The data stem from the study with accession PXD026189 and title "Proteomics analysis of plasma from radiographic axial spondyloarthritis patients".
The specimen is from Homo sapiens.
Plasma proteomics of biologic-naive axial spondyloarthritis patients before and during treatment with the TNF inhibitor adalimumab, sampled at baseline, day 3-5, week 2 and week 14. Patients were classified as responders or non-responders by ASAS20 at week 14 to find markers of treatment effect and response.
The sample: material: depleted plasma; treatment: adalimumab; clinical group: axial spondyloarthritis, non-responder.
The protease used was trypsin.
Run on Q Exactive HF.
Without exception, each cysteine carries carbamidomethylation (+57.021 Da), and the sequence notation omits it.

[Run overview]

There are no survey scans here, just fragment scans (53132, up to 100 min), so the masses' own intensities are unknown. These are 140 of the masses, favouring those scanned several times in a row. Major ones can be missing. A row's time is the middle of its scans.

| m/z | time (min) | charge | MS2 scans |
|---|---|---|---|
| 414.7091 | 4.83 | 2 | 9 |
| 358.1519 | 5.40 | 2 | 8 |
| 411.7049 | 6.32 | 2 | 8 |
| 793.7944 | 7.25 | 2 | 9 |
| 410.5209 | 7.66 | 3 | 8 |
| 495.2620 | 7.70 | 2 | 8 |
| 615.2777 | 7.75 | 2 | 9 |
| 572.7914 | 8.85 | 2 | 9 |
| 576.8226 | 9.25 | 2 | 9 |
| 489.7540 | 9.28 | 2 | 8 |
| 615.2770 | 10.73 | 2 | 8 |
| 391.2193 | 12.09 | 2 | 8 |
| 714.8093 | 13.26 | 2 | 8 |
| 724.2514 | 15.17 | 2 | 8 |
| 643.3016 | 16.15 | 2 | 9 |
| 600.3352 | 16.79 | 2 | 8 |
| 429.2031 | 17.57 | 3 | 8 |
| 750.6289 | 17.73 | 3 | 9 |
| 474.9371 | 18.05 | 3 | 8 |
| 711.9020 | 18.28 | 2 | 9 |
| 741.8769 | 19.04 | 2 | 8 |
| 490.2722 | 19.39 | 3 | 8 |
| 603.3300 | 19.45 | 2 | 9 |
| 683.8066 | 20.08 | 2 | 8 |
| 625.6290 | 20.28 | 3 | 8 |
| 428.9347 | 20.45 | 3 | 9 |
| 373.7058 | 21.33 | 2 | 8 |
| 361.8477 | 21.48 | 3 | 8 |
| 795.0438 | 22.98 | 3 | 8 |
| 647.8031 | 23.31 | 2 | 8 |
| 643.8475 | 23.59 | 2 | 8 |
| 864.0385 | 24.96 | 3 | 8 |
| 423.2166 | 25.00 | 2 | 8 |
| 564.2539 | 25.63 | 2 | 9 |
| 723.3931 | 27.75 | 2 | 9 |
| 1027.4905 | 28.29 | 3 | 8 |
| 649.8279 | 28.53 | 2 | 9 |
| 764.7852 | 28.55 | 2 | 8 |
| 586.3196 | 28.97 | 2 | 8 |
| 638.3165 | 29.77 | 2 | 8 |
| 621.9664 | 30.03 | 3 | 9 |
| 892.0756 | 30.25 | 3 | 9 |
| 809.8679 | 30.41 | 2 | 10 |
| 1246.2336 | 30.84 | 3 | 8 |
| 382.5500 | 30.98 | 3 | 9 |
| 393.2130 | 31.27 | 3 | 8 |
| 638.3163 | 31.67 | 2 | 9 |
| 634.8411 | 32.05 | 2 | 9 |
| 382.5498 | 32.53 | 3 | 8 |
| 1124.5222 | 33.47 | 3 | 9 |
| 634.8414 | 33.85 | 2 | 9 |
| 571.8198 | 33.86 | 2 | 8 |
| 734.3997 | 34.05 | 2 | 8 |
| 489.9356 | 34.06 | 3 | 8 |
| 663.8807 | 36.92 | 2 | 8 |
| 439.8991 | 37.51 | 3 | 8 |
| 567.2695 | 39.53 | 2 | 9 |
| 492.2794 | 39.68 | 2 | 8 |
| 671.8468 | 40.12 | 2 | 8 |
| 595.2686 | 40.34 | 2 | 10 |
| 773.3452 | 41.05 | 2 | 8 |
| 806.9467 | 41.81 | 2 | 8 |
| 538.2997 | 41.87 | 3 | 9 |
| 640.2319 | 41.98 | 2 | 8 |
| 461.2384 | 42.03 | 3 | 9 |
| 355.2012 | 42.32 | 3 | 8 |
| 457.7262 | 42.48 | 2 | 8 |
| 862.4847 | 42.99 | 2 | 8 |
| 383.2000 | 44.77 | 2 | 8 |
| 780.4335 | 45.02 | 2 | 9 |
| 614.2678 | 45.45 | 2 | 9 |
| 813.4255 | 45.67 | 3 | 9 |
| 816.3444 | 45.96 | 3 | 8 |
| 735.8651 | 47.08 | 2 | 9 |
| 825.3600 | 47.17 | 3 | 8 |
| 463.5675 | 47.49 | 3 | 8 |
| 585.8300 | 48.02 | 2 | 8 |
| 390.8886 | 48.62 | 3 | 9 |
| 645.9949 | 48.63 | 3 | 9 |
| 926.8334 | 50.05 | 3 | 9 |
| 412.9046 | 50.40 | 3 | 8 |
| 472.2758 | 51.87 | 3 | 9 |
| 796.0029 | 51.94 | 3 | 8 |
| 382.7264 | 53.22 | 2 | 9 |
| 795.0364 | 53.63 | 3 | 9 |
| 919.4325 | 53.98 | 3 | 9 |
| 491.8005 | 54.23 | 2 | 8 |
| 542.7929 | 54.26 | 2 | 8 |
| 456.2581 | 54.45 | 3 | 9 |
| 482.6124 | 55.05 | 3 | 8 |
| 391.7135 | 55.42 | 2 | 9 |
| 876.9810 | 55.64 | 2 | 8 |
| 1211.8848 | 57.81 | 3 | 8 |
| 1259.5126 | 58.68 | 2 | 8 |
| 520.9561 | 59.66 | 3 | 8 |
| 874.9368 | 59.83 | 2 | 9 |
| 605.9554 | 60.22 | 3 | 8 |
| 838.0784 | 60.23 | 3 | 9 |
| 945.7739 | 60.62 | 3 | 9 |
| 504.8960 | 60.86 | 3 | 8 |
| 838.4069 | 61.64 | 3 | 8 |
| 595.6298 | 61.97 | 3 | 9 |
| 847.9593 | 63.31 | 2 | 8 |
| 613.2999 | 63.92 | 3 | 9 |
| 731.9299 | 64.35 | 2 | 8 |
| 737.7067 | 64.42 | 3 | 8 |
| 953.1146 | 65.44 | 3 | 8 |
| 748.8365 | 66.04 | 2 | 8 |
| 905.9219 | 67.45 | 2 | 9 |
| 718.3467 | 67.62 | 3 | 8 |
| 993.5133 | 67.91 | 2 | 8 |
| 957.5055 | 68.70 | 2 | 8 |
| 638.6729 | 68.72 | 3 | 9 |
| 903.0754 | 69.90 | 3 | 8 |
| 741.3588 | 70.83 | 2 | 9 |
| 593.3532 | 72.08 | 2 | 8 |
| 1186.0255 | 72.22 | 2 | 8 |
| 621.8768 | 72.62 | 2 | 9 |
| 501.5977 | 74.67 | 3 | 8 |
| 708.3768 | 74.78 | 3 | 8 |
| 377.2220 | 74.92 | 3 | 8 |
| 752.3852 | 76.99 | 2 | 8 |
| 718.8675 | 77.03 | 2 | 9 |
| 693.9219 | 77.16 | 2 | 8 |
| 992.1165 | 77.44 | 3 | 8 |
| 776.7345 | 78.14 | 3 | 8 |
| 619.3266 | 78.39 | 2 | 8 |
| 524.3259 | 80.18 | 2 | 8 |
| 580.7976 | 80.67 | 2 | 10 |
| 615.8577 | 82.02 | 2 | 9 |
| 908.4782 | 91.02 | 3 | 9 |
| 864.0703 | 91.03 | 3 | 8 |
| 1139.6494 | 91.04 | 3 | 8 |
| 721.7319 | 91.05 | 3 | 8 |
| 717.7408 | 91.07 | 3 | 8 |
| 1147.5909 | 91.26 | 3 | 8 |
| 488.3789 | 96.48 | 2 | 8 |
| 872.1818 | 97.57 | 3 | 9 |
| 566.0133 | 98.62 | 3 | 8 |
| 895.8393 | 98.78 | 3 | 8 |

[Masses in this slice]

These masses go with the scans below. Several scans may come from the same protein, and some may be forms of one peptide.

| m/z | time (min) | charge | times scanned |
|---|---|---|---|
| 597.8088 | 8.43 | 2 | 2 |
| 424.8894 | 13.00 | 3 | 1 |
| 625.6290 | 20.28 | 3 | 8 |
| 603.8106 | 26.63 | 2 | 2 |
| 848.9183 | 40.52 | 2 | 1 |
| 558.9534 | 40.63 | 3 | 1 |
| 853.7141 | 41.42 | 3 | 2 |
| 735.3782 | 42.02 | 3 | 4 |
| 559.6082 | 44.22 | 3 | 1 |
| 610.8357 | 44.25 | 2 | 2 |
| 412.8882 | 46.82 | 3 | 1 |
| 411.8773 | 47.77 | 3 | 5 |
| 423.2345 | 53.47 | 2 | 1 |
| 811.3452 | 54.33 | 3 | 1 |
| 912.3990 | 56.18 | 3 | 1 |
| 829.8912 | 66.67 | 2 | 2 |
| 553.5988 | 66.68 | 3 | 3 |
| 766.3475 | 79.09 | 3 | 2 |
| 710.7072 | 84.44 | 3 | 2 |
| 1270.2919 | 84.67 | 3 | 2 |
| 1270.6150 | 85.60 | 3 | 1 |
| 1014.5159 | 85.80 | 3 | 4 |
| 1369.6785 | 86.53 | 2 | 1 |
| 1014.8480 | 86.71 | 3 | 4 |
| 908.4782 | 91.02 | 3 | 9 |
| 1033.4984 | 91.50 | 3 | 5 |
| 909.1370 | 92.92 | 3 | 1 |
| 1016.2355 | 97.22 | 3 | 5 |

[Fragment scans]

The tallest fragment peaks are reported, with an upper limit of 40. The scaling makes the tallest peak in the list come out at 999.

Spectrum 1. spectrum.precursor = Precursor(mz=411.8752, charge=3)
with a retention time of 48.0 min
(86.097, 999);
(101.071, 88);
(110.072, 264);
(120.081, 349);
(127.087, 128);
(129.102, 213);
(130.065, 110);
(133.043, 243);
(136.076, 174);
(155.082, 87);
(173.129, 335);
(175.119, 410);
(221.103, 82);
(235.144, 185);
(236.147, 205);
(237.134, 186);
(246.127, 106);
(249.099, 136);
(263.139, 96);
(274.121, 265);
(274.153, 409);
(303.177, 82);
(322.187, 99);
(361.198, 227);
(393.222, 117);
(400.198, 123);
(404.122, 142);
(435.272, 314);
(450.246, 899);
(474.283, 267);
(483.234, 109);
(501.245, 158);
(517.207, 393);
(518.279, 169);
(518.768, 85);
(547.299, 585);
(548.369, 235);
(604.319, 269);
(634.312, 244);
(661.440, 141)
Possible identities:
* LCQDLGPGAFR [99%]
Ion assignments:
ion	m/z
y1	175.119
y2	322.187
y3	393.222
y4	450.246
y5	547.299
y5²⁺	274.153
y6	604.319
b2	274.121
b4	517.207
a2	246.127
int GP-CO	127.087
int GP	155.082
int CQD	404.122
imm L/I	86.097
imm Q	101.071
imm F	120.081
imm C(cam)	133.043
Probable co-eluting peptide: VHYTVCIWR, 3+, precursor 411.88. Ions: b2 237.134, y2 361.198, b3 400.198, y3 474.283, b4 501.245, y4 634.312

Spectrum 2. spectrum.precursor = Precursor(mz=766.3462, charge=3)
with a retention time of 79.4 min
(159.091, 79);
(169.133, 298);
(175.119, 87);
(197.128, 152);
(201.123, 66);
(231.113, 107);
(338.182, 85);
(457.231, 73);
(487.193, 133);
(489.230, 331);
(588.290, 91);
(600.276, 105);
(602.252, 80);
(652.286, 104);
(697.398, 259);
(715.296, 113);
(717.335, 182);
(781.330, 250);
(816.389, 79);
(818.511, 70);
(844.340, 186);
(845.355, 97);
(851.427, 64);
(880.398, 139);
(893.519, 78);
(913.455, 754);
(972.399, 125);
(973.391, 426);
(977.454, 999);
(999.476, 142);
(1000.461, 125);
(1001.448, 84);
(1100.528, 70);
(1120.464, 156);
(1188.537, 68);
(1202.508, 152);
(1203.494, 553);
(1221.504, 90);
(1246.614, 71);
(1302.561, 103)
Possible identities:
* DSFHLDEQ(deam)FTVPVEMM(ox)QAR [55%]
* DSFHLDEQ(deam)FTVPVEM(ox)MQAR [40%]
The site of the modification is ambiguous.
Ion assignments, assuming the first:
ion	m/z
y1	175.119
y5	652.286
y6	781.330
y7	880.398
y8	977.454
y8²⁺	489.230
b4	487.193
b5	600.276
b6	715.296
b7	844.340
b8	973.391
b9	1120.464
b10	1221.504
y5-CH4SO	588.290
y6-CH4SO	717.335
y8-CH4SO	913.455
y8-CH4SO²⁺	457.231
b10-H2O	1203.494
b10-H2O²⁺	602.252
b11-H2O	1302.561
int VP-CO	169.133
int VP	197.128
int TV	201.123

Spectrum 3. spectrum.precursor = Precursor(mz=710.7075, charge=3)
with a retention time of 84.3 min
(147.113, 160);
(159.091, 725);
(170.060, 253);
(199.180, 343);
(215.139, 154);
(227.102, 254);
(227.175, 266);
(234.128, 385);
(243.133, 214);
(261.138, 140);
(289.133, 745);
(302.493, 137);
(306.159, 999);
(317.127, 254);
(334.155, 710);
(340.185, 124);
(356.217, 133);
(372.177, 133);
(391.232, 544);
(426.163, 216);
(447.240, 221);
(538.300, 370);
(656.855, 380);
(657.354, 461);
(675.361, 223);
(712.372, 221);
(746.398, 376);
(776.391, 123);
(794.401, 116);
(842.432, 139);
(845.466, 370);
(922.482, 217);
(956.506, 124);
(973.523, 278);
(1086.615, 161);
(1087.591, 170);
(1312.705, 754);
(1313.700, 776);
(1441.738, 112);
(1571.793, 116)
Possible identities:
* WFLLEQ(deam)PEIQVAHFPFK [95%]
Ion assignments:
ion	m/z
y1	147.113
y3	391.232
y4	538.300
y5	675.361
y6	746.398
y7	845.466
y8	973.523
y9	1086.615
y11	1312.705
y11²⁺	656.855
y12	1441.738
y14²⁺	842.432
b2	334.155
b3	447.240
y4-NH3²⁺	261.138
y8-NH3	956.506
y12-H2O²⁺	712.372
a2	306.159
int LL-CO	199.180
int LE-CO	215.139
int Q(deam)P	227.102
int LL	227.175
int LE	243.133
int PEI	340.185
int LLE	356.217
int LEQ(deam)	372.177
imm W	159.091
y11²⁺ isotope	657.354
y11 isotope	1313.700

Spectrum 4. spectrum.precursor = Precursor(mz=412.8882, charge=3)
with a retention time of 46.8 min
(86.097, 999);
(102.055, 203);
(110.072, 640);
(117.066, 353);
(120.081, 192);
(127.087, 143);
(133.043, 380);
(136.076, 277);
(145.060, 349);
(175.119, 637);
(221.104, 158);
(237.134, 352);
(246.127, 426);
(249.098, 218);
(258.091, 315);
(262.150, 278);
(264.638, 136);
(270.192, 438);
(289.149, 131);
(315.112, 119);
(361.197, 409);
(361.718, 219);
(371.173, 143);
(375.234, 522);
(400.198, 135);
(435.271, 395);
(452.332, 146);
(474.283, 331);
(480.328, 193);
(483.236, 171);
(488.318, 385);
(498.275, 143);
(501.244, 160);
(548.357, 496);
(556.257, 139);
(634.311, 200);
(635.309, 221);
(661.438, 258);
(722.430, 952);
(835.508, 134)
Possible identities:
* SGPCLPHLLSR [99%]
Ion assignments:
ion	m/z
y1	175.119
y2	262.150
y3	375.234
y4	488.318
y6	722.430
y6²⁺	361.718
y7	835.508
y8²⁺	498.275
b2	145.060
a2	117.066
int PC	258.091
int GPC	315.112
int PCL	371.173
imm L/I	86.097
imm H	110.072
imm C(cam)	133.043

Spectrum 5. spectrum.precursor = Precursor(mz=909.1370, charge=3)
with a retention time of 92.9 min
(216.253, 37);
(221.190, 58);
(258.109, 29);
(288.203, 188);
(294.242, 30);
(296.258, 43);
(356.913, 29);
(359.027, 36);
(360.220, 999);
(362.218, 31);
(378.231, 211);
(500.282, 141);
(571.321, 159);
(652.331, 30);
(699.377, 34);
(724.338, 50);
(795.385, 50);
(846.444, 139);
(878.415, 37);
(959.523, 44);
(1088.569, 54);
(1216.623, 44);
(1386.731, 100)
Possible identities:
* HQMDLVATLSQ(deam)LGLQELFQAPDLR with an M+1 precursor [90%]
Ion assignments:
ion	m/z
y2	288.203
y4	500.282
y5	571.321
y6	699.377
y7	846.444
y8	959.523
y9	1088.569
y10	1216.623
y12	1386.731
b6	724.338
b7	795.385
b8-H2O	878.415
int QE	258.109

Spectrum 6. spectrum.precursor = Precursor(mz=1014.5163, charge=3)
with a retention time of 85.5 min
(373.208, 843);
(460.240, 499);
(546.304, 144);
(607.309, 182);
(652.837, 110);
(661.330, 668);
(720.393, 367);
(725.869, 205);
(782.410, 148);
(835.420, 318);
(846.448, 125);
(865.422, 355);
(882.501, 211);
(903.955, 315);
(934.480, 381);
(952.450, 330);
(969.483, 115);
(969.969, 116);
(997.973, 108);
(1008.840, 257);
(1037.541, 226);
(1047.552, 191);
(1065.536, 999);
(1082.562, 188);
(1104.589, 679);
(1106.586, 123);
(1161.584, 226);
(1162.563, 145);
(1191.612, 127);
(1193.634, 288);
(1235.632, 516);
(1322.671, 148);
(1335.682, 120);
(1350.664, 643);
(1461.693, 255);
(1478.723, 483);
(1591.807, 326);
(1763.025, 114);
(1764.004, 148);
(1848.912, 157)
Possible identities:
* FRIEDGFSLKEQLQDMGLVDLFSPEK [99%]
Ion assignments:
ion	m/z
y3	373.208
y4	460.240
y5	607.309
y6	720.393
y7	835.420
y8	934.480
y10	1104.589
y11	1235.632
y12	1350.664
y13	1478.723
y14	1591.807
y16	1848.912
b4	546.304
b5	661.330
b7	865.422
b8	952.450
b9	1065.536
b10	1193.634
b11	1322.671
b12²⁺	725.869
b13²⁺	782.410
b14²⁺	846.448
b15²⁺	903.955
b16²⁺	969.483
b17²⁺	997.973
b20²⁺	1161.584
y13-NH3	1461.693
b11-H2O²⁺	652.837
a9	1037.541
precursor-NH3³⁺	1008.840

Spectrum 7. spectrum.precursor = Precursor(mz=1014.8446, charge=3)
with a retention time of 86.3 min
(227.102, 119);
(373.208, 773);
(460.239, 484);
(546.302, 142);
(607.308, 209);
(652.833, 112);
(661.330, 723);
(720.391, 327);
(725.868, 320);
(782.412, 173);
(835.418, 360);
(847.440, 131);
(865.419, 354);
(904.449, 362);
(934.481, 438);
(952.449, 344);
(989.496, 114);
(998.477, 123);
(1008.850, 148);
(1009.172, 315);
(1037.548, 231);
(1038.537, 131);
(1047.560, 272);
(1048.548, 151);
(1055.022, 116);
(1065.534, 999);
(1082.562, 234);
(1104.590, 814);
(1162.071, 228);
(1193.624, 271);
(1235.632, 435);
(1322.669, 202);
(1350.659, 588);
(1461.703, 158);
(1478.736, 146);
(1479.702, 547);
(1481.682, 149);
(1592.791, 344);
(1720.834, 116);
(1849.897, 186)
Compared with scan 6, the neutral mass is about 0.98 Da heavier. The peaks in common include scan 6's y4, y5, y6, y7, y8, y10, y11 and y12. Moved by the same mass, divided by the ion's charge: that scan's b15²⁺ to 904.449, b17²⁺ to 998.477, b20²⁺ to 1162.071, y13 to 1479.702, y14 to 1592.791.
Possible identities:
* FRIEDGFSLKEQLQ(deam)DMGLVDLFSPEK [99%]
Ion assignments:
ion	m/z
y3	373.208
y4	460.239
y5	607.308
y6	720.391
y7	835.418
y8	934.481
y9	1047.560
y10	1104.590
y11	1235.632
y12	1350.659
y13	1479.702
y14	1592.791
y15	1720.834
y16	1849.897
y17²⁺	989.496
b4	546.302
b5	661.330
b7	865.419
b8	952.449
b9	1065.534
b10	1193.624
b11	1322.669
b12²⁺	725.868
b13²⁺	782.412
b15²⁺	904.449
b17²⁺	998.477
b18²⁺	1055.022
b20²⁺	1162.071
y13-H2O	1461.703
b11-H2O²⁺	652.833
precursor-NH3³⁺	1009.172
int PE	227.102

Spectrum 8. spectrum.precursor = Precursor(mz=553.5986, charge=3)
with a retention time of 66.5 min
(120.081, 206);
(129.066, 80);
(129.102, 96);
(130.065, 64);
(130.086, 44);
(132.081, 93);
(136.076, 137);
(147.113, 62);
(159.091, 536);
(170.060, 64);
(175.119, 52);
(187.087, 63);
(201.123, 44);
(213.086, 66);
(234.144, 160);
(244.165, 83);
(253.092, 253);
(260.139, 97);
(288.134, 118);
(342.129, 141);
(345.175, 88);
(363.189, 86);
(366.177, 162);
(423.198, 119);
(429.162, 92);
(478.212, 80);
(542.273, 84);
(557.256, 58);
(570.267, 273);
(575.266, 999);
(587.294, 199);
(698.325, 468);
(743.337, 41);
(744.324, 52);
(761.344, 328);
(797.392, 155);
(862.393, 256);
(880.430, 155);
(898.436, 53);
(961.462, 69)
Possible identities:
* DHLGFQVTWPDESK [99%]
Ion assignments:
ion	m/z
y1	147.113
y2	234.144
y3	363.189
y4	478.212
y5	575.266
y5²⁺	288.134
y6	761.344
y7	862.393
y8	961.462
b2	253.092
b3	366.177
b4	423.198
b5	570.267
b6	698.325
b7	797.392
b8	898.436
y1-H2O	129.102
y1-NH3	130.086
y3-H2O	345.175
y5-H2O	557.256
y6-H2O	743.337
y6-NH3	744.324
b8-H2O	880.430
a5	542.273
int VT	201.123
int PD	213.086
int PDE	342.129
int PDES	429.162
imm F	120.081
imm W	159.091

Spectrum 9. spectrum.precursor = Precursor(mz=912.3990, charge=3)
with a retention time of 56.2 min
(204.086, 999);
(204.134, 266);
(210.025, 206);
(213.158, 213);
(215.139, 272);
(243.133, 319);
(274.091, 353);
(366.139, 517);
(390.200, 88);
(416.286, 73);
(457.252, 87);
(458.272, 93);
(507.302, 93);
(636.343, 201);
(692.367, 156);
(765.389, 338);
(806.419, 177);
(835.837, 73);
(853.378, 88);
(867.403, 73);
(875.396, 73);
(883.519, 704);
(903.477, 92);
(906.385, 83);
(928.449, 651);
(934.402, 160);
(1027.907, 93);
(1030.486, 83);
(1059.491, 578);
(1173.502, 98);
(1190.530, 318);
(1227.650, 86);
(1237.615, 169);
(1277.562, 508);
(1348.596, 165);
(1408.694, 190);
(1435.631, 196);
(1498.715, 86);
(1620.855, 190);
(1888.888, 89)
Possible identities:
* ELFYKADGESCSASMMYQ(deam)EGKFR [99%]
Ion assignments:
ion	m/z
y4	507.302
y5	636.343
y6	765.389
y7	928.449
y8	1059.491
y9	1190.530
y10	1277.562
y11	1348.596
y12	1435.631
y18²⁺	1027.907
y20²⁺	1173.502
b2	243.133
b3	390.200
a2	215.139

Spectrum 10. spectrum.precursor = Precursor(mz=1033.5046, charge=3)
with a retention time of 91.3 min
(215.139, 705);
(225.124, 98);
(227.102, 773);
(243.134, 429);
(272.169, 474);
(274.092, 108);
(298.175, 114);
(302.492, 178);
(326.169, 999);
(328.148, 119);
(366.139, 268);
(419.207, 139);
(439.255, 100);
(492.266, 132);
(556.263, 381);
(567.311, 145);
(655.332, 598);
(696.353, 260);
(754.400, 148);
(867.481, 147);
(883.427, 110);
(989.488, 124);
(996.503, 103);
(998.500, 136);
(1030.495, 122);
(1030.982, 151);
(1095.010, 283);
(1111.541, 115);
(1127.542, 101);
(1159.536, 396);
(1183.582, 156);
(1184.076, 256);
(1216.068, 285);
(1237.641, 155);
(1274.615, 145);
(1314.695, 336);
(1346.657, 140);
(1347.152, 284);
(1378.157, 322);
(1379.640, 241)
Possible identities:
* ELTPEVLQEWLDELEEMM(ox)LVVHM(ox)PR [55%]
* ELTPEVLQEWLDELEEM(ox)MLVVHM(ox)PR [35%]
The site of the modification is ambiguous.
Ion assignments, assuming the first:
ion	m/z
y2	272.169
y3	419.207
y4	556.263
y5	655.332
y6	754.400
y7	867.481
y10	1274.615
y16²⁺	1030.495
y17²⁺	1095.010
y22²⁺	1378.157
b2	243.134
y4-CH4SO	492.266
b2-H2O	225.124
b3-H2O	326.169
a2	215.139
int PE	227.102
int TPE	328.148
int PEVL	439.255
int PEVLQ	567.311
int PEVLQE	696.353

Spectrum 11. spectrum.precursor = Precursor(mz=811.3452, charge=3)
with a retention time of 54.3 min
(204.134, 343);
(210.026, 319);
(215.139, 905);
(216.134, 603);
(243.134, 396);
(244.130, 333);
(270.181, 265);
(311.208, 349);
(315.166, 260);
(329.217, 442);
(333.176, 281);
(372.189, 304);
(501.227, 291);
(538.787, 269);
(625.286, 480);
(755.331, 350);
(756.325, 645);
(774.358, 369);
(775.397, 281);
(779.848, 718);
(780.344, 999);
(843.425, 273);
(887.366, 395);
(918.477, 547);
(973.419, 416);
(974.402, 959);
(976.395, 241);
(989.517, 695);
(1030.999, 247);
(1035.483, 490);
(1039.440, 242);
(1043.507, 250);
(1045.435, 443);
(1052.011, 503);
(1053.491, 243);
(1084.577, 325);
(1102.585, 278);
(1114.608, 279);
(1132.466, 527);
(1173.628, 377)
Compared with scan 9, the neutral mass is about 303.16 Da lighter. Recurring here: that scan's b2. Moved by the same mass: that scan's y4 to 204.134 (y2 here), y5 to 333.176 (y3 here), y7 to 625.286 (y5 here), y8 to 756.325 (y6 here), y9 to 887.366 (y7 here).
Possible identities:
* ELFYKADGESCSASMMYQ(deam)EGK [98%]
Ion assignments:
ion	m/z
y2	204.134
y3	333.176
y5	625.286
y6	756.325
y7	887.366
y8	974.402
y9	1045.435
y10	1132.466
b2	243.134
b9	1053.491
y3-H2O	315.166
b3-H2O	372.189
b9-H2O	1035.483
a2	215.139

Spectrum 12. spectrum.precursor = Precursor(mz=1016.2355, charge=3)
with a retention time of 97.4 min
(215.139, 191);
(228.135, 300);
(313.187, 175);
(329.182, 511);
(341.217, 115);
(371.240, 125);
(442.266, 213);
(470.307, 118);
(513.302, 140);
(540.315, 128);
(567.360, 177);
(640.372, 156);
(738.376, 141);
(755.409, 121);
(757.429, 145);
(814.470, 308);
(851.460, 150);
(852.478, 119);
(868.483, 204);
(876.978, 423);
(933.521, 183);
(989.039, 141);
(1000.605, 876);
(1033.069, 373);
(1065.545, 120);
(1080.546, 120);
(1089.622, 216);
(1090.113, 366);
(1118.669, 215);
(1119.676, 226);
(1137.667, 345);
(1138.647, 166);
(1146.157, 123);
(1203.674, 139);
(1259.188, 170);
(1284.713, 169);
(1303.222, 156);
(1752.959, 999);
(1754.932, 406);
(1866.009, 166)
Possible identities:
* TLNLAQNLLAQLPEELFHPLTSLQTLK with an M+1 precursor [50%]
* TLNLAQN(deam)LLAQLPEELFHPLTSLQTLK [15%]
* TLNLAQNLLAQ(deam)LPEELFHPLTSLQTLK [15%]
Ion assignments, assuming the first:
ion	m/z
y9	1000.605
y10	1137.667
y11	1284.713
y15	1752.959
y15²⁺	876.978
y16	1866.009
y16²⁺	933.521
y18²⁺	1033.069
y19²⁺	1089.622
y20²⁺	1146.157
b2	215.139
b3	329.182
b4	442.266
b5	513.302
b7	755.409
b8	868.483
y17-NH3²⁺	989.039
b7-NH3	738.376
b8-NH3	851.460
int LN	228.135
int LAQ	313.187
int LNL	341.217

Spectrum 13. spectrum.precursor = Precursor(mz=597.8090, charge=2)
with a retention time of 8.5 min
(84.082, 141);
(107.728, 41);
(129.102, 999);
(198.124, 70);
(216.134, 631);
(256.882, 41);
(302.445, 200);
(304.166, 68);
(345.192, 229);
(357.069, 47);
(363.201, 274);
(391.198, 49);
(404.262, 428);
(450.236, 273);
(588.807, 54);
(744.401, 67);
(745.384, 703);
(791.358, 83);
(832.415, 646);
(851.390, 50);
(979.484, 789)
Possible identities:
* SKFSPEN(deam)TRK [90%]
Ion assignments:
ion	m/z
y3	404.262
y6	745.384
y7	832.415
y8	979.484
b2	216.134
b3	363.201
b4	450.236
b7	791.358
y1-H2O	129.102
b2-H2O	198.124
b3-H2O	345.192
precursor-H2O²⁺	588.807
imm K-NH3	84.082

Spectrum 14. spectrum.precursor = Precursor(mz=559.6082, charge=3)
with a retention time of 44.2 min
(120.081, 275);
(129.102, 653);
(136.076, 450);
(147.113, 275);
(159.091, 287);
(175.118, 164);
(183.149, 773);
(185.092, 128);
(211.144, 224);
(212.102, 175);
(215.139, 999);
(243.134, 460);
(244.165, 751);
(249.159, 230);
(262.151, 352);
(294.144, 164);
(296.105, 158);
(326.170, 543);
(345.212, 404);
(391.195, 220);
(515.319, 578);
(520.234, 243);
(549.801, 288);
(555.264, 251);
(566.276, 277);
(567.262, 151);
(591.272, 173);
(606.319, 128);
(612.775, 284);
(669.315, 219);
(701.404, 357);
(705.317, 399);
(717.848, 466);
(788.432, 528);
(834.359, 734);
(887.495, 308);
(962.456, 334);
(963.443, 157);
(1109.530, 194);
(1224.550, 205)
Possible identities:
* LQ(deam)PLDFKENAEQ(deam)SR [98%]
Ion assignments:
ion	m/z
y1	175.118
y2	262.151
y3	391.195
y4	520.234
y5	591.272
y6	705.317
y7	834.359
y8	962.456
y9	1109.530
y9²⁺	555.264
y10	1224.550
y10²⁺	612.775
y11²⁺	669.315
y12²⁺	717.848
b2	243.134
a2	215.139
int PL-CO	183.149
int PL	211.144
int PLD	326.170
imm F	120.081

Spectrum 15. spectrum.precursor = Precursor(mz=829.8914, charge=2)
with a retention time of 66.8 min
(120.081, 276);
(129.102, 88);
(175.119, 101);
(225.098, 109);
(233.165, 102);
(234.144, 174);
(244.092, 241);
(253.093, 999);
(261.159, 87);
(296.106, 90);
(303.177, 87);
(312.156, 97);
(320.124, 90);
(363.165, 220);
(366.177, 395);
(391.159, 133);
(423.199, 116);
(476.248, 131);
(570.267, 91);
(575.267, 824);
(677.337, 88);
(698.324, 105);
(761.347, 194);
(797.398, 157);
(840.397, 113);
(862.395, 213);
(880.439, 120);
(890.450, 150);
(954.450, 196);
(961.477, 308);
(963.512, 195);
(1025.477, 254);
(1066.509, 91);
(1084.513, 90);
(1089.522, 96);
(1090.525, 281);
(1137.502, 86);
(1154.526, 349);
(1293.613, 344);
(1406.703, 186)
The same neutral mass as scan 8, at another charge and at about the same time. The peaks in common include scan 8's b4, b5, b6, b7, y2, y5, y6 and y7.
Possible identities:
* DHLGFQVTWPDESK [99%]
Ion assignments:
ion	m/z
y2	234.144
y5	575.267
y6	761.347
y7	862.395
y9	1089.522
y11	1293.613
y12	1406.703
b2	253.093
b3	366.177
b4	423.199
b5	570.267
b6	698.324
b7	797.398
b9	1084.513
y1-H2O	129.102
b8-H2O	880.439
b9-H2O	1066.509
a2	225.098
int FQVT	476.248
imm F	120.081

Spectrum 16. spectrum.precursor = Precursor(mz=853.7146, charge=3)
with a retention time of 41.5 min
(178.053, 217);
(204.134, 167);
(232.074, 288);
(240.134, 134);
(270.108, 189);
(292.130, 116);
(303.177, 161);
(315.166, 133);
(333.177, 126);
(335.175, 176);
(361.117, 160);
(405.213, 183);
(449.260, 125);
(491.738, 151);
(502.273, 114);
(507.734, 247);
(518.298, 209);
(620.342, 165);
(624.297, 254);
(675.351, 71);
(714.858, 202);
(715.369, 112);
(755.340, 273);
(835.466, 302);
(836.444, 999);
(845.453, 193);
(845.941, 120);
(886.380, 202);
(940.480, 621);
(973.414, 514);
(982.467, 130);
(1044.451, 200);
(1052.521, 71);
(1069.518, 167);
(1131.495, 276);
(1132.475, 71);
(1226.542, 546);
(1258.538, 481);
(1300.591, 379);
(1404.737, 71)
Possible identities:
* KELFYKADGESCSASMMYQEGK [90%]
Ion assignments:
ion	m/z
y2	204.134
y3	333.177
y5	624.297
y6	755.340
y7	886.380
y8	973.414
y9	1044.451
b4	518.298
y3-H2O	315.166
b2-H2O	240.134

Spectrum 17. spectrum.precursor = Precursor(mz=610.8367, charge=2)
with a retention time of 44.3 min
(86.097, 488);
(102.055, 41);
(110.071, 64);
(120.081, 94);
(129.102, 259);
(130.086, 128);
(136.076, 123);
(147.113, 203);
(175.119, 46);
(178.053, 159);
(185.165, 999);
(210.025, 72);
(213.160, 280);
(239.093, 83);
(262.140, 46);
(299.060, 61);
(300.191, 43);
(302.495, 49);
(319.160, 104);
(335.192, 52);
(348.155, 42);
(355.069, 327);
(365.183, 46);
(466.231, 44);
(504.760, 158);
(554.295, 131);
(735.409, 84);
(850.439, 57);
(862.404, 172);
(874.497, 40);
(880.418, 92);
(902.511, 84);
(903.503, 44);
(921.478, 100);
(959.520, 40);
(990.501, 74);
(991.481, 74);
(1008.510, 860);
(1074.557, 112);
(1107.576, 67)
Possible identities:
* LVSAN(deam)RLFGDK [99%]
Ion assignments:
ion	m/z
y1	147.113
y2	262.140
y3	319.160
y4	466.231
y6	735.409
y7	850.439
y8	921.478
y9	1008.510
y9²⁺	504.760
y10	1107.576
y10²⁺	554.295
b2	213.160
b3	300.191
b8	902.511
b9	959.520
b10	1074.557
y1-H2O	129.102
y1-NH3	130.086
y9-H2O	990.501
y9-NH3	991.481
a2	185.165
imm L/I	86.097
imm F	120.081

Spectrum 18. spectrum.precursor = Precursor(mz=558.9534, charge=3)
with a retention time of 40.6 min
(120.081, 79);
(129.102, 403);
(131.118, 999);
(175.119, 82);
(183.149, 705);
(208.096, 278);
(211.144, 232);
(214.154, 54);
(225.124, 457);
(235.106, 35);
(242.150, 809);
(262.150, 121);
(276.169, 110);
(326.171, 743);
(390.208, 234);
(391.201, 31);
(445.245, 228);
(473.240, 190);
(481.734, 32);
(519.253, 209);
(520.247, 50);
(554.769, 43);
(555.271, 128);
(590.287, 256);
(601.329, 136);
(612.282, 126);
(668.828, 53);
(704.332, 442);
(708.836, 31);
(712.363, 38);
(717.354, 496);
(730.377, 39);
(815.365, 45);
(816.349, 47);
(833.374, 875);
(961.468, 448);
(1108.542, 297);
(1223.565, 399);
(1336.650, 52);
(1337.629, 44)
Possible identities:
* LQPLDFKENAEQSR [99%]
Ion assignments:
ion	m/z
y1	175.119
y2	262.150
y3	390.208
y4	519.253
y5	590.287
y6	704.332
y7	833.374
y8	961.468
y9	1108.542
y9²⁺	554.769
y10	1223.565
y10²⁺	612.282
y11	1336.650
y11²⁺	668.828
y12²⁺	717.354
b2	242.150
y7-H2O	815.365
y7-NH3	816.349
y12-NH3²⁺	708.836
b2-NH3	225.124
a2	214.154
int PL-CO	183.149
int PL	211.144
int FK	276.169
int PLD	326.171
int PLDF	473.240
int PLDFKE	730.377
imm F	120.081

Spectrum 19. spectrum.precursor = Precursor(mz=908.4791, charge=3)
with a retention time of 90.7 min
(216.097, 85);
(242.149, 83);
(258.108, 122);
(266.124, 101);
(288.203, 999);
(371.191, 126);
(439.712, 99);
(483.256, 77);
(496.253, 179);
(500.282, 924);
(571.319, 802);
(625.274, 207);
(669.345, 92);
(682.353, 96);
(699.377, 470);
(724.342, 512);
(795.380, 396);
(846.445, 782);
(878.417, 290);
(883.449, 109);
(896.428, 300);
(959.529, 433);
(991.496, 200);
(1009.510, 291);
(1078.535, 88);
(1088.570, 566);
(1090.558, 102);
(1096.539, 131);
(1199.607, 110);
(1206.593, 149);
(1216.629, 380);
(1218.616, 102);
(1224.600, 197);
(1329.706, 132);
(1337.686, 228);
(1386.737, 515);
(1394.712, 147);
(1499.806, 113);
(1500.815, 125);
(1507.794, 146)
Possible identities:
* HQMDLVATLSQLGLQELFQAPDLR [99%]
Ion assignments:
ion	m/z
y2	288.203
y4	500.282
y5	571.319
y6	699.377
y7	846.445
y8	959.529
y9	1088.570
y10	1216.629
y11	1329.706
y12	1386.737
y13	1499.806
b2	266.124
b5	625.274
b6	724.342
b7	795.380
b8	896.428
b9	1009.510
b10	1096.539
b11	1224.600
b12	1337.686
b12²⁺	669.345
b13	1394.712
b14	1507.794
b22²⁺	1218.616
y4-NH3	483.256
y6-NH3	682.353
y10-NH3	1199.607
b8-H2O	878.417
b8-H2O²⁺	439.712
b9-H2O	991.496
b9-H2O²⁺	496.253
b10-H2O	1078.535
b11-H2O	1206.593
int SQ	216.097
int QL	242.149
int QE	258.108
int LQE	371.191
y13 isotope	1500.815

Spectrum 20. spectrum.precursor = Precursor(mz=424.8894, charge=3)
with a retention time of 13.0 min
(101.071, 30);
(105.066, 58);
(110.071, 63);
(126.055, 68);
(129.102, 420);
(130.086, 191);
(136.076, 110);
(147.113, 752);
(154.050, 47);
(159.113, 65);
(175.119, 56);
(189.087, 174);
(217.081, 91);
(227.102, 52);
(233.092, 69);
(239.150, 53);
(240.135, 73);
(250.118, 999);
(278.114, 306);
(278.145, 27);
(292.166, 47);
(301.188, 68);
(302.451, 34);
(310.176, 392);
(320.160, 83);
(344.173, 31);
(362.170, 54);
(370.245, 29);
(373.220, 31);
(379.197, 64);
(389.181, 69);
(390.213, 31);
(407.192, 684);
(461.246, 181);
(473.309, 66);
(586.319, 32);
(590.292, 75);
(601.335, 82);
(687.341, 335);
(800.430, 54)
Possible identities:
* SEQKIPEATNR [99%]
Ion assignments:
ion	m/z
y1	175.119
y3	390.213
y4	461.246
y5	590.292
y6	687.341
y6²⁺	344.173
y7	800.430
y8³⁺	310.176
b2	217.081
b5	586.319
a2	189.087
imm Q	101.071

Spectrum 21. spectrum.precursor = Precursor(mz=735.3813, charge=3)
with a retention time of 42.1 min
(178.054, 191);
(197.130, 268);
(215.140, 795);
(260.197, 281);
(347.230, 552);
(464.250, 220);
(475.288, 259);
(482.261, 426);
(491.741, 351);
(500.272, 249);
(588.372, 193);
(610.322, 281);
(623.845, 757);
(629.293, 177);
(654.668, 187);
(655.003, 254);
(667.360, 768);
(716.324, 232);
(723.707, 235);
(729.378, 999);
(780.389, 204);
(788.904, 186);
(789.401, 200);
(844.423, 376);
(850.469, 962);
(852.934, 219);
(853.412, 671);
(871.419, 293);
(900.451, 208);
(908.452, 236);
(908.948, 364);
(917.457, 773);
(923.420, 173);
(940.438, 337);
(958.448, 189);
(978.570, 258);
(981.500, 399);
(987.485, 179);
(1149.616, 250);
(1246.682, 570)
Possible identities:
* ELKEQQDSPGNKDFLQSLK [99%]
Ion assignments:
ion	m/z
y2	260.197
y3	347.230
y4	475.288
y5	588.372
y7	850.469
y8	978.570
y11	1246.682
y11²⁺	623.845
y12²⁺	667.360
y14²⁺	788.904
y15²⁺	852.934
y16²⁺	917.457
y17²⁺	981.500
y17³⁺	654.668
b4	500.272
b7	871.419
b8	958.448
y14-NH3²⁺	780.389
y15-NH3²⁺	844.423
y16-H2O²⁺	908.452
y16-NH3²⁺	908.948
b4-H2O	482.261
b5-H2O	610.322
b7-H2O	853.412
b8-H2O	940.438
a2	215.140
precursor-H2O³⁺	729.378
y17³⁺ isotope	655.003
y14²⁺ isotope	789.401

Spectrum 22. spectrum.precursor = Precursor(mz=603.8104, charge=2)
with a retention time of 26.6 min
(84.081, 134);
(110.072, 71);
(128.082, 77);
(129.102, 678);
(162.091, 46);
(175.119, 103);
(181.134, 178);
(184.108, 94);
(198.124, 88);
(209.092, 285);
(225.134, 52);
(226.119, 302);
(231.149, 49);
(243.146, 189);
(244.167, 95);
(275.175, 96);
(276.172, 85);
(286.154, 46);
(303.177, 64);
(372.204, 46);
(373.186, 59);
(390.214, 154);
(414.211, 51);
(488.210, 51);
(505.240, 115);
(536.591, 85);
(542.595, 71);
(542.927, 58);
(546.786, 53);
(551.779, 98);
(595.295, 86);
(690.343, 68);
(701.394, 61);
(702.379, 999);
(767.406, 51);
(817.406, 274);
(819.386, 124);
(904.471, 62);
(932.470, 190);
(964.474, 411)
Possible identities:
* NKFDPSLTQ(deam)R [40%]
Ion assignments:
ion	m/z
y1	175.119
y6	702.379
y7	817.406
y8	964.474
y9²⁺	546.786
b2	243.146
b3	390.214
b4	505.240
y2-H2O	286.154
b2-H2O	225.134
b2-NH3	226.119
b3-H2O	372.204
b3-NH3	373.186
b4-NH3	488.210
precursor-NH3²⁺	595.295
int KF	276.172
imm K-NH3	84.081

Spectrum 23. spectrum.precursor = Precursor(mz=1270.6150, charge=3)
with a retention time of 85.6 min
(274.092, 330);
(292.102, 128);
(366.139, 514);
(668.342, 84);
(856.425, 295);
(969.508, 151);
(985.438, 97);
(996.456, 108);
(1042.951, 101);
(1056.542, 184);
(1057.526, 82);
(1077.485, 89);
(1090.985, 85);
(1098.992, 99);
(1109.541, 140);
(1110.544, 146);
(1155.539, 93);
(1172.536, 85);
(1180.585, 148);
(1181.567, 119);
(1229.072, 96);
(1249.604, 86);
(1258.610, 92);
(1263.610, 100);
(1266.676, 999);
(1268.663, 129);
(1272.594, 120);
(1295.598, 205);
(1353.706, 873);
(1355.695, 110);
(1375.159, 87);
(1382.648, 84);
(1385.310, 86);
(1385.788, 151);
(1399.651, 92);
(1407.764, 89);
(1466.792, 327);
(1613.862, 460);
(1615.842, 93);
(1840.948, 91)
Possible identities:
* FATTFYQHLADSKN(deam)DNDNIFLSPLSISTAFAMTK [45%]
* FATTFYQHLADSKNDN(deam)DNIFLSPLSISTAFAMTK [40%]
The site of the modification is ambiguous.
Ion assignments, assuming the first:
ion	m/z
y6	668.342
y8	856.425
y9	969.508
y10	1056.542
y12	1266.676
y13	1353.706
y14	1466.792
y15	1613.862
b8	996.456
b9	1109.541
b10	1180.585
b11	1295.598
b12	1382.648
b17²⁺	985.438
b19²⁺	1098.992
b20²⁺	1172.536
b21²⁺	1229.072
b22²⁺	1272.594
y23-NH3²⁺	1249.604
b9 isotope	1110.544

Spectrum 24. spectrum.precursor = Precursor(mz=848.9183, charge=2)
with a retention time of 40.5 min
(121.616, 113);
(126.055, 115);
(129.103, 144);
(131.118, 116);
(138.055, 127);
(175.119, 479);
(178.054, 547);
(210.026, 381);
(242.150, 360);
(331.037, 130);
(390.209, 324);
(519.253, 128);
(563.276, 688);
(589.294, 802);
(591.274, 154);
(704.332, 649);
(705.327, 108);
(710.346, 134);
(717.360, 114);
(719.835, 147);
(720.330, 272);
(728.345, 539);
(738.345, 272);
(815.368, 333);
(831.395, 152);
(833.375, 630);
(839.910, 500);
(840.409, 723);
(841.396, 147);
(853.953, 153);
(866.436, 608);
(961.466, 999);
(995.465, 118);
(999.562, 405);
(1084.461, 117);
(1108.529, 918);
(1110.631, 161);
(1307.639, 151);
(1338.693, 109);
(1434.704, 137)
Relative to scan 18, this peptide measures about 21.98 Da heavier. Recurring here: scan 18's b2, y1, y3, y4, y6, y7, y8 and y9. Shifted by that mass, divided by the ion's charge: scan 18's y12²⁺ to 728.345.
Possible identities:
* LQPLDFKENAEQSR with a sodium ion in place of a proton (+21.982 Da); the site is not settled [90%]
Ion assignments:
ion	m/z
y1	175.119
y3	390.209
y4	519.253
y6	704.332
y7	833.375
y8	961.466
y9	1108.529
y12²⁺	728.345
b2	242.150
b5	589.294
y7-H2O	815.368
y12-NH3²⁺	719.835
precursor-H2O²⁺	839.910
precursor-NH3²⁺	840.409

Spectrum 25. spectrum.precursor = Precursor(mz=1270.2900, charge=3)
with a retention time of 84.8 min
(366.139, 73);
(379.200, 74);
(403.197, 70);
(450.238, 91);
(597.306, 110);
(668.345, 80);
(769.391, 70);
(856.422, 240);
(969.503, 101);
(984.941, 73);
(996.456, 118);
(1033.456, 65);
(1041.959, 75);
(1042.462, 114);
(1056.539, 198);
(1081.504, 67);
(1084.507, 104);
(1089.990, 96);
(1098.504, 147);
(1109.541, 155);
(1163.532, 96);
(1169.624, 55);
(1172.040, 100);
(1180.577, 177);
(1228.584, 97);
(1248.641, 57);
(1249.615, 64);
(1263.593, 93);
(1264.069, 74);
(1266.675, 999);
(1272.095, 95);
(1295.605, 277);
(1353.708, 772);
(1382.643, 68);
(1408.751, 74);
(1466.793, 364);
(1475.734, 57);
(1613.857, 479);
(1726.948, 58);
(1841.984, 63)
Possible identities:
* FATTFYQHLADSKNDNDNIFLSPLSISTAFAMTK [99%]
Ion assignments:
ion	m/z
y3	379.200
y4	450.238
y5	597.306
y6	668.345
y7	769.391
y8	856.422
y9	969.503
y10	1056.539
y11	1169.624
y12	1266.675
y13	1353.708
y14	1466.793
y15	1613.857
y16	1726.948
y27²⁺	1475.734
b8	996.456
b9	1109.541
b10	1180.577
b11	1295.605
b12	1382.643
b17²⁺	984.941
b18²⁺	1041.959
b19²⁺	1098.504
b20²⁺	1172.040
b21²⁺	1228.584
b22²⁺	1272.095
b4-H2O	403.197
b18-NH3²⁺	1033.456
b19-NH3²⁺	1089.990
b22-NH3²⁺	1263.593
b18²⁺ isotope	1042.462

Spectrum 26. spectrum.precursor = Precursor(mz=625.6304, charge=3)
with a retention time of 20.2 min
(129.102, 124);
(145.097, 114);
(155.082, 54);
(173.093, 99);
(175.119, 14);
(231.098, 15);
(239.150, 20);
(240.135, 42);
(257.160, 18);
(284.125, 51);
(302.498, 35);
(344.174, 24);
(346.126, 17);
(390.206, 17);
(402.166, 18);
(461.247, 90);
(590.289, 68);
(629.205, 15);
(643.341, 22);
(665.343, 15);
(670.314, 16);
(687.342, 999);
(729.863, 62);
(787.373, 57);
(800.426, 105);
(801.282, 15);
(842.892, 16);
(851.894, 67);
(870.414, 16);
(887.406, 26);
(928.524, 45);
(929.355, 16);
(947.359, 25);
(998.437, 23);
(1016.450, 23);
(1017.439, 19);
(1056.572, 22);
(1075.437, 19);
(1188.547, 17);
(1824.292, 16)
Against scan 20, this peptide measures about 602.22 Da heavier. The peaks in common include that scan's y1, y3, y4, y5, y6, y6²⁺ and y7. Shifted by that mass: that scan's b5 to 1188.547 (b11 here).
Possible identities:
* ATEDEGSEQKIPEATNR [99%]
Ion assignments:
ion	m/z
y1	175.119
y3	390.206
y4	461.247
y5	590.289
y6	687.342
y6²⁺	344.174
y7	800.426
y8	928.524
y9	1056.572
y12²⁺	665.343
y13²⁺	729.863
y14²⁺	787.373
y15²⁺	851.894
b2	173.093
b9	947.359
b11	1188.547
y6-NH3	670.314
y15-H2O²⁺	842.892
b2-H2O	155.082
b3-H2O	284.125
b8-H2O	801.282
b9-H2O	929.355
a2	145.097
int TE	231.098
int QK	257.160
int TED	346.126

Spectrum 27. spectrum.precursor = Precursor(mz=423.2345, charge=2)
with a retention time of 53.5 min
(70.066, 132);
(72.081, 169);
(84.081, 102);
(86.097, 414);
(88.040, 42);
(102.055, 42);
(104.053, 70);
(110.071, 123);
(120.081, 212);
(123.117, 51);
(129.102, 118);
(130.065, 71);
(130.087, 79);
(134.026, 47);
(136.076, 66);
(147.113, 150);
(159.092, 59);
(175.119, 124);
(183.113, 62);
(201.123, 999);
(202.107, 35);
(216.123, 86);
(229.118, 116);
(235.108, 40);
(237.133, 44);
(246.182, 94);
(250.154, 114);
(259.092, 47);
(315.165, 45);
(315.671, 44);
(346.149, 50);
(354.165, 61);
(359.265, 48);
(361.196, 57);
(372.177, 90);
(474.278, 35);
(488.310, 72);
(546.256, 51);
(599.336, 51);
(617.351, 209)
Possible identities:
* DLEELVK [85%]
Ion assignments:
ion	m/z
y1	147.113
y2	246.182
y3	359.265
y4	488.310
y5	617.351
b2	229.118
y1-H2O	129.102
y1-NH3	130.087
y5-H2O	599.336
a1	88.040
a2	201.123
int EE	259.092
int LEE-H2O	354.165
int LEE	372.177
imm V	72.081
imm K-NH3	84.081
imm L/I	86.097
imm E	102.055

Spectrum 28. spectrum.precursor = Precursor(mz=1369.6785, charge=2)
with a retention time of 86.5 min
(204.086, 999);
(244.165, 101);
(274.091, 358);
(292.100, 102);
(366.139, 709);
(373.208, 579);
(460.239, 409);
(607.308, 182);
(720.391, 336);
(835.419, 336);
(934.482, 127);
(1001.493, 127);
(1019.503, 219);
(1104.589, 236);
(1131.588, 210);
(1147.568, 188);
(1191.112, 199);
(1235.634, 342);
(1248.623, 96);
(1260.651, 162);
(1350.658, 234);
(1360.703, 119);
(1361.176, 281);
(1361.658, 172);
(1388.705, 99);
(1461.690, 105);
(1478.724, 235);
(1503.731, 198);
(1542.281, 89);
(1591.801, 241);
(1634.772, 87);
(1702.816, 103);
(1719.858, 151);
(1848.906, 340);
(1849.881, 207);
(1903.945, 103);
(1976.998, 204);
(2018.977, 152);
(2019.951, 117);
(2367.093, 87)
Against scan 6, the neutral mass is about 303.18 Da lighter. The peaks in common include that scan's y7, y8, y10, y11, y12, y13, y14 and y16. Moved by the same mass: that scan's b11 to 1019.503 (b9 here).
Possible identities:
* IEDGFSLKEQLQDMGLVDLFSPEK [99%]
Ion assignments:
ion	m/z
y3	373.208
y4	460.239
y5	607.308
y6	720.391
y7	835.419
y8	934.482
y10	1104.589
y11	1235.634
y12	1350.658
y13	1478.724
y14	1591.801
y15	1719.858
y16	1848.906
y17	1976.998
y21²⁺	1191.112
y22²⁺	1248.623
b9	1019.503
b10	1147.568
b11	1260.651
b12	1388.705
b13	1503.731
b14	1634.772
b17	1903.945
b18	2018.977
y13-NH3	1461.690
b9-H2O	1001.493
a12	1360.703
precursor-NH3²⁺	1361.176

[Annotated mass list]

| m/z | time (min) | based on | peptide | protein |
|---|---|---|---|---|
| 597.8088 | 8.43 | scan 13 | SKFSPEN(deam)TRK | SERPINC1 |
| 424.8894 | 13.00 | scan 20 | SEQKIPEATNR | SERPINC1 |
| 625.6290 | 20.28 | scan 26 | ATEDEGSEQKIPEATNR | SERPINC1 |
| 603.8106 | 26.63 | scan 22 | NKFDPSLTQ(deam)R (only a guess) | SERPINF2, if the peptide is right |
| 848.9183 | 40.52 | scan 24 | LQPLDFKENAEQSR + a sodium ion in place of a proton (+21.982 Da) (site open) | SERPINC1 |
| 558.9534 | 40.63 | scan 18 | LQPLDFKENAEQSR | SERPINC1 |
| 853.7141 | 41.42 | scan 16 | KELFYKADGESCSASMMYQEGK | SERPINC1 |
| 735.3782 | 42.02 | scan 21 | ELKEQQDSPGNKDFLQSLK | SERPINF2 |
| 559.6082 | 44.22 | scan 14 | LQ(deam)PLDFKENAEQ(deam)SR | SERPINC1 |
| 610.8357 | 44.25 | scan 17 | LVSAN(deam)RLFGDK | SERPINC1 |
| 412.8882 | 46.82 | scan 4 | SGPCLPHLLSR | SERPINF2 |
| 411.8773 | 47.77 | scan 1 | LCQDLGPGAFR | SERPINF2 |
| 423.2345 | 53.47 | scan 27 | DLEELVK | CPN2 (or a close relative) |
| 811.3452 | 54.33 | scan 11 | ELFYKADGESCSASMMYQ(deam)EGK | SERPINC1 |
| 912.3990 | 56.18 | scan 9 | ELFYKADGESCSASMMYQ(deam)EGKFR | SERPINC1 |
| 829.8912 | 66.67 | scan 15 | DHLGFQVTWPDESK | CPN2 |
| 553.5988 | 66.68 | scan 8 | DHLGFQVTWPDESK | CPN2 |
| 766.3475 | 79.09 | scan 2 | DSFHLDEQ(deam)FTVPVEMM(ox)QAR (site uncertain) | SERPINF2 |
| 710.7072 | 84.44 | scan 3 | WFLLEQ(deam)PEIQVAHFPFK | SERPINF2 |
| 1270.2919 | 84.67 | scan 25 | FATTFYQHLADSKNDNDNIFLSPLSISTAFAMTK | SERPINC1 |
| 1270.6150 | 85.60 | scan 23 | FATTFYQHLADSKN(deam)DNDNIFLSPLSISTAFAMTK (site uncertain) | SERPINC1 |
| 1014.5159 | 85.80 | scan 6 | FRIEDGFSLKEQLQDMGLVDLFSPEK | SERPINC1 |
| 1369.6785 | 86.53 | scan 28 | IEDGFSLKEQLQDMGLVDLFSPEK | SERPINC1 |
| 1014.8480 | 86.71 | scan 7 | FRIEDGFSLKEQLQ(deam)DMGLVDLFSPEK | SERPINC1 |
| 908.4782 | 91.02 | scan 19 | HQMDLVATLSQLGLQELFQAPDLR | SERPINF2 |
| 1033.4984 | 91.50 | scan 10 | ELTPEVLQEWLDELEEMM(ox)LVVHM(ox)PR (site uncertain) | SERPINC1 |
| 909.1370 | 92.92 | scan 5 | HQMDLVATLSQ(deam)LGLQELFQAPDLR with an M+1 precursor | SERPINF2 |
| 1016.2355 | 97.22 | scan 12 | TLNLAQNLLAQLPEELFHPLTSLQTLK with an M+1 precursor (uncertain) | CPN2, if the peptide is right |

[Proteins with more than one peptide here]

- Scans 1, 2, 3, 4, 5, 19 and 21: 6 peptides of Alpha-2-antiplasmin (SERPINF2, P08697). These scans cover residues 140-161, 253-271, 277-293, 343-366 and 443-461 of its 491 residues. Scan 22 may belong here too.
- Scans 6, 7, 9, 10, 11, 13, 14, 16, 17, 18, 20, 23, 24, 25, 26 and 28: 12 peptides of Antithrombin-III (SERPINC1, P01008). These scans cover residues 62-78, 90-123, 172-182, 202-215, 259-291 and 330-380 of its 464 residues.
- Scans 8, 15 and 27: 2 peptides of Carboxypeptidase N subunit 2 (CPN2, P22792). These scans cover residues 335-341 and 450-463 of its 545 residues. 1 of the peptides could also come from a close relative. Scan 12 may belong here too.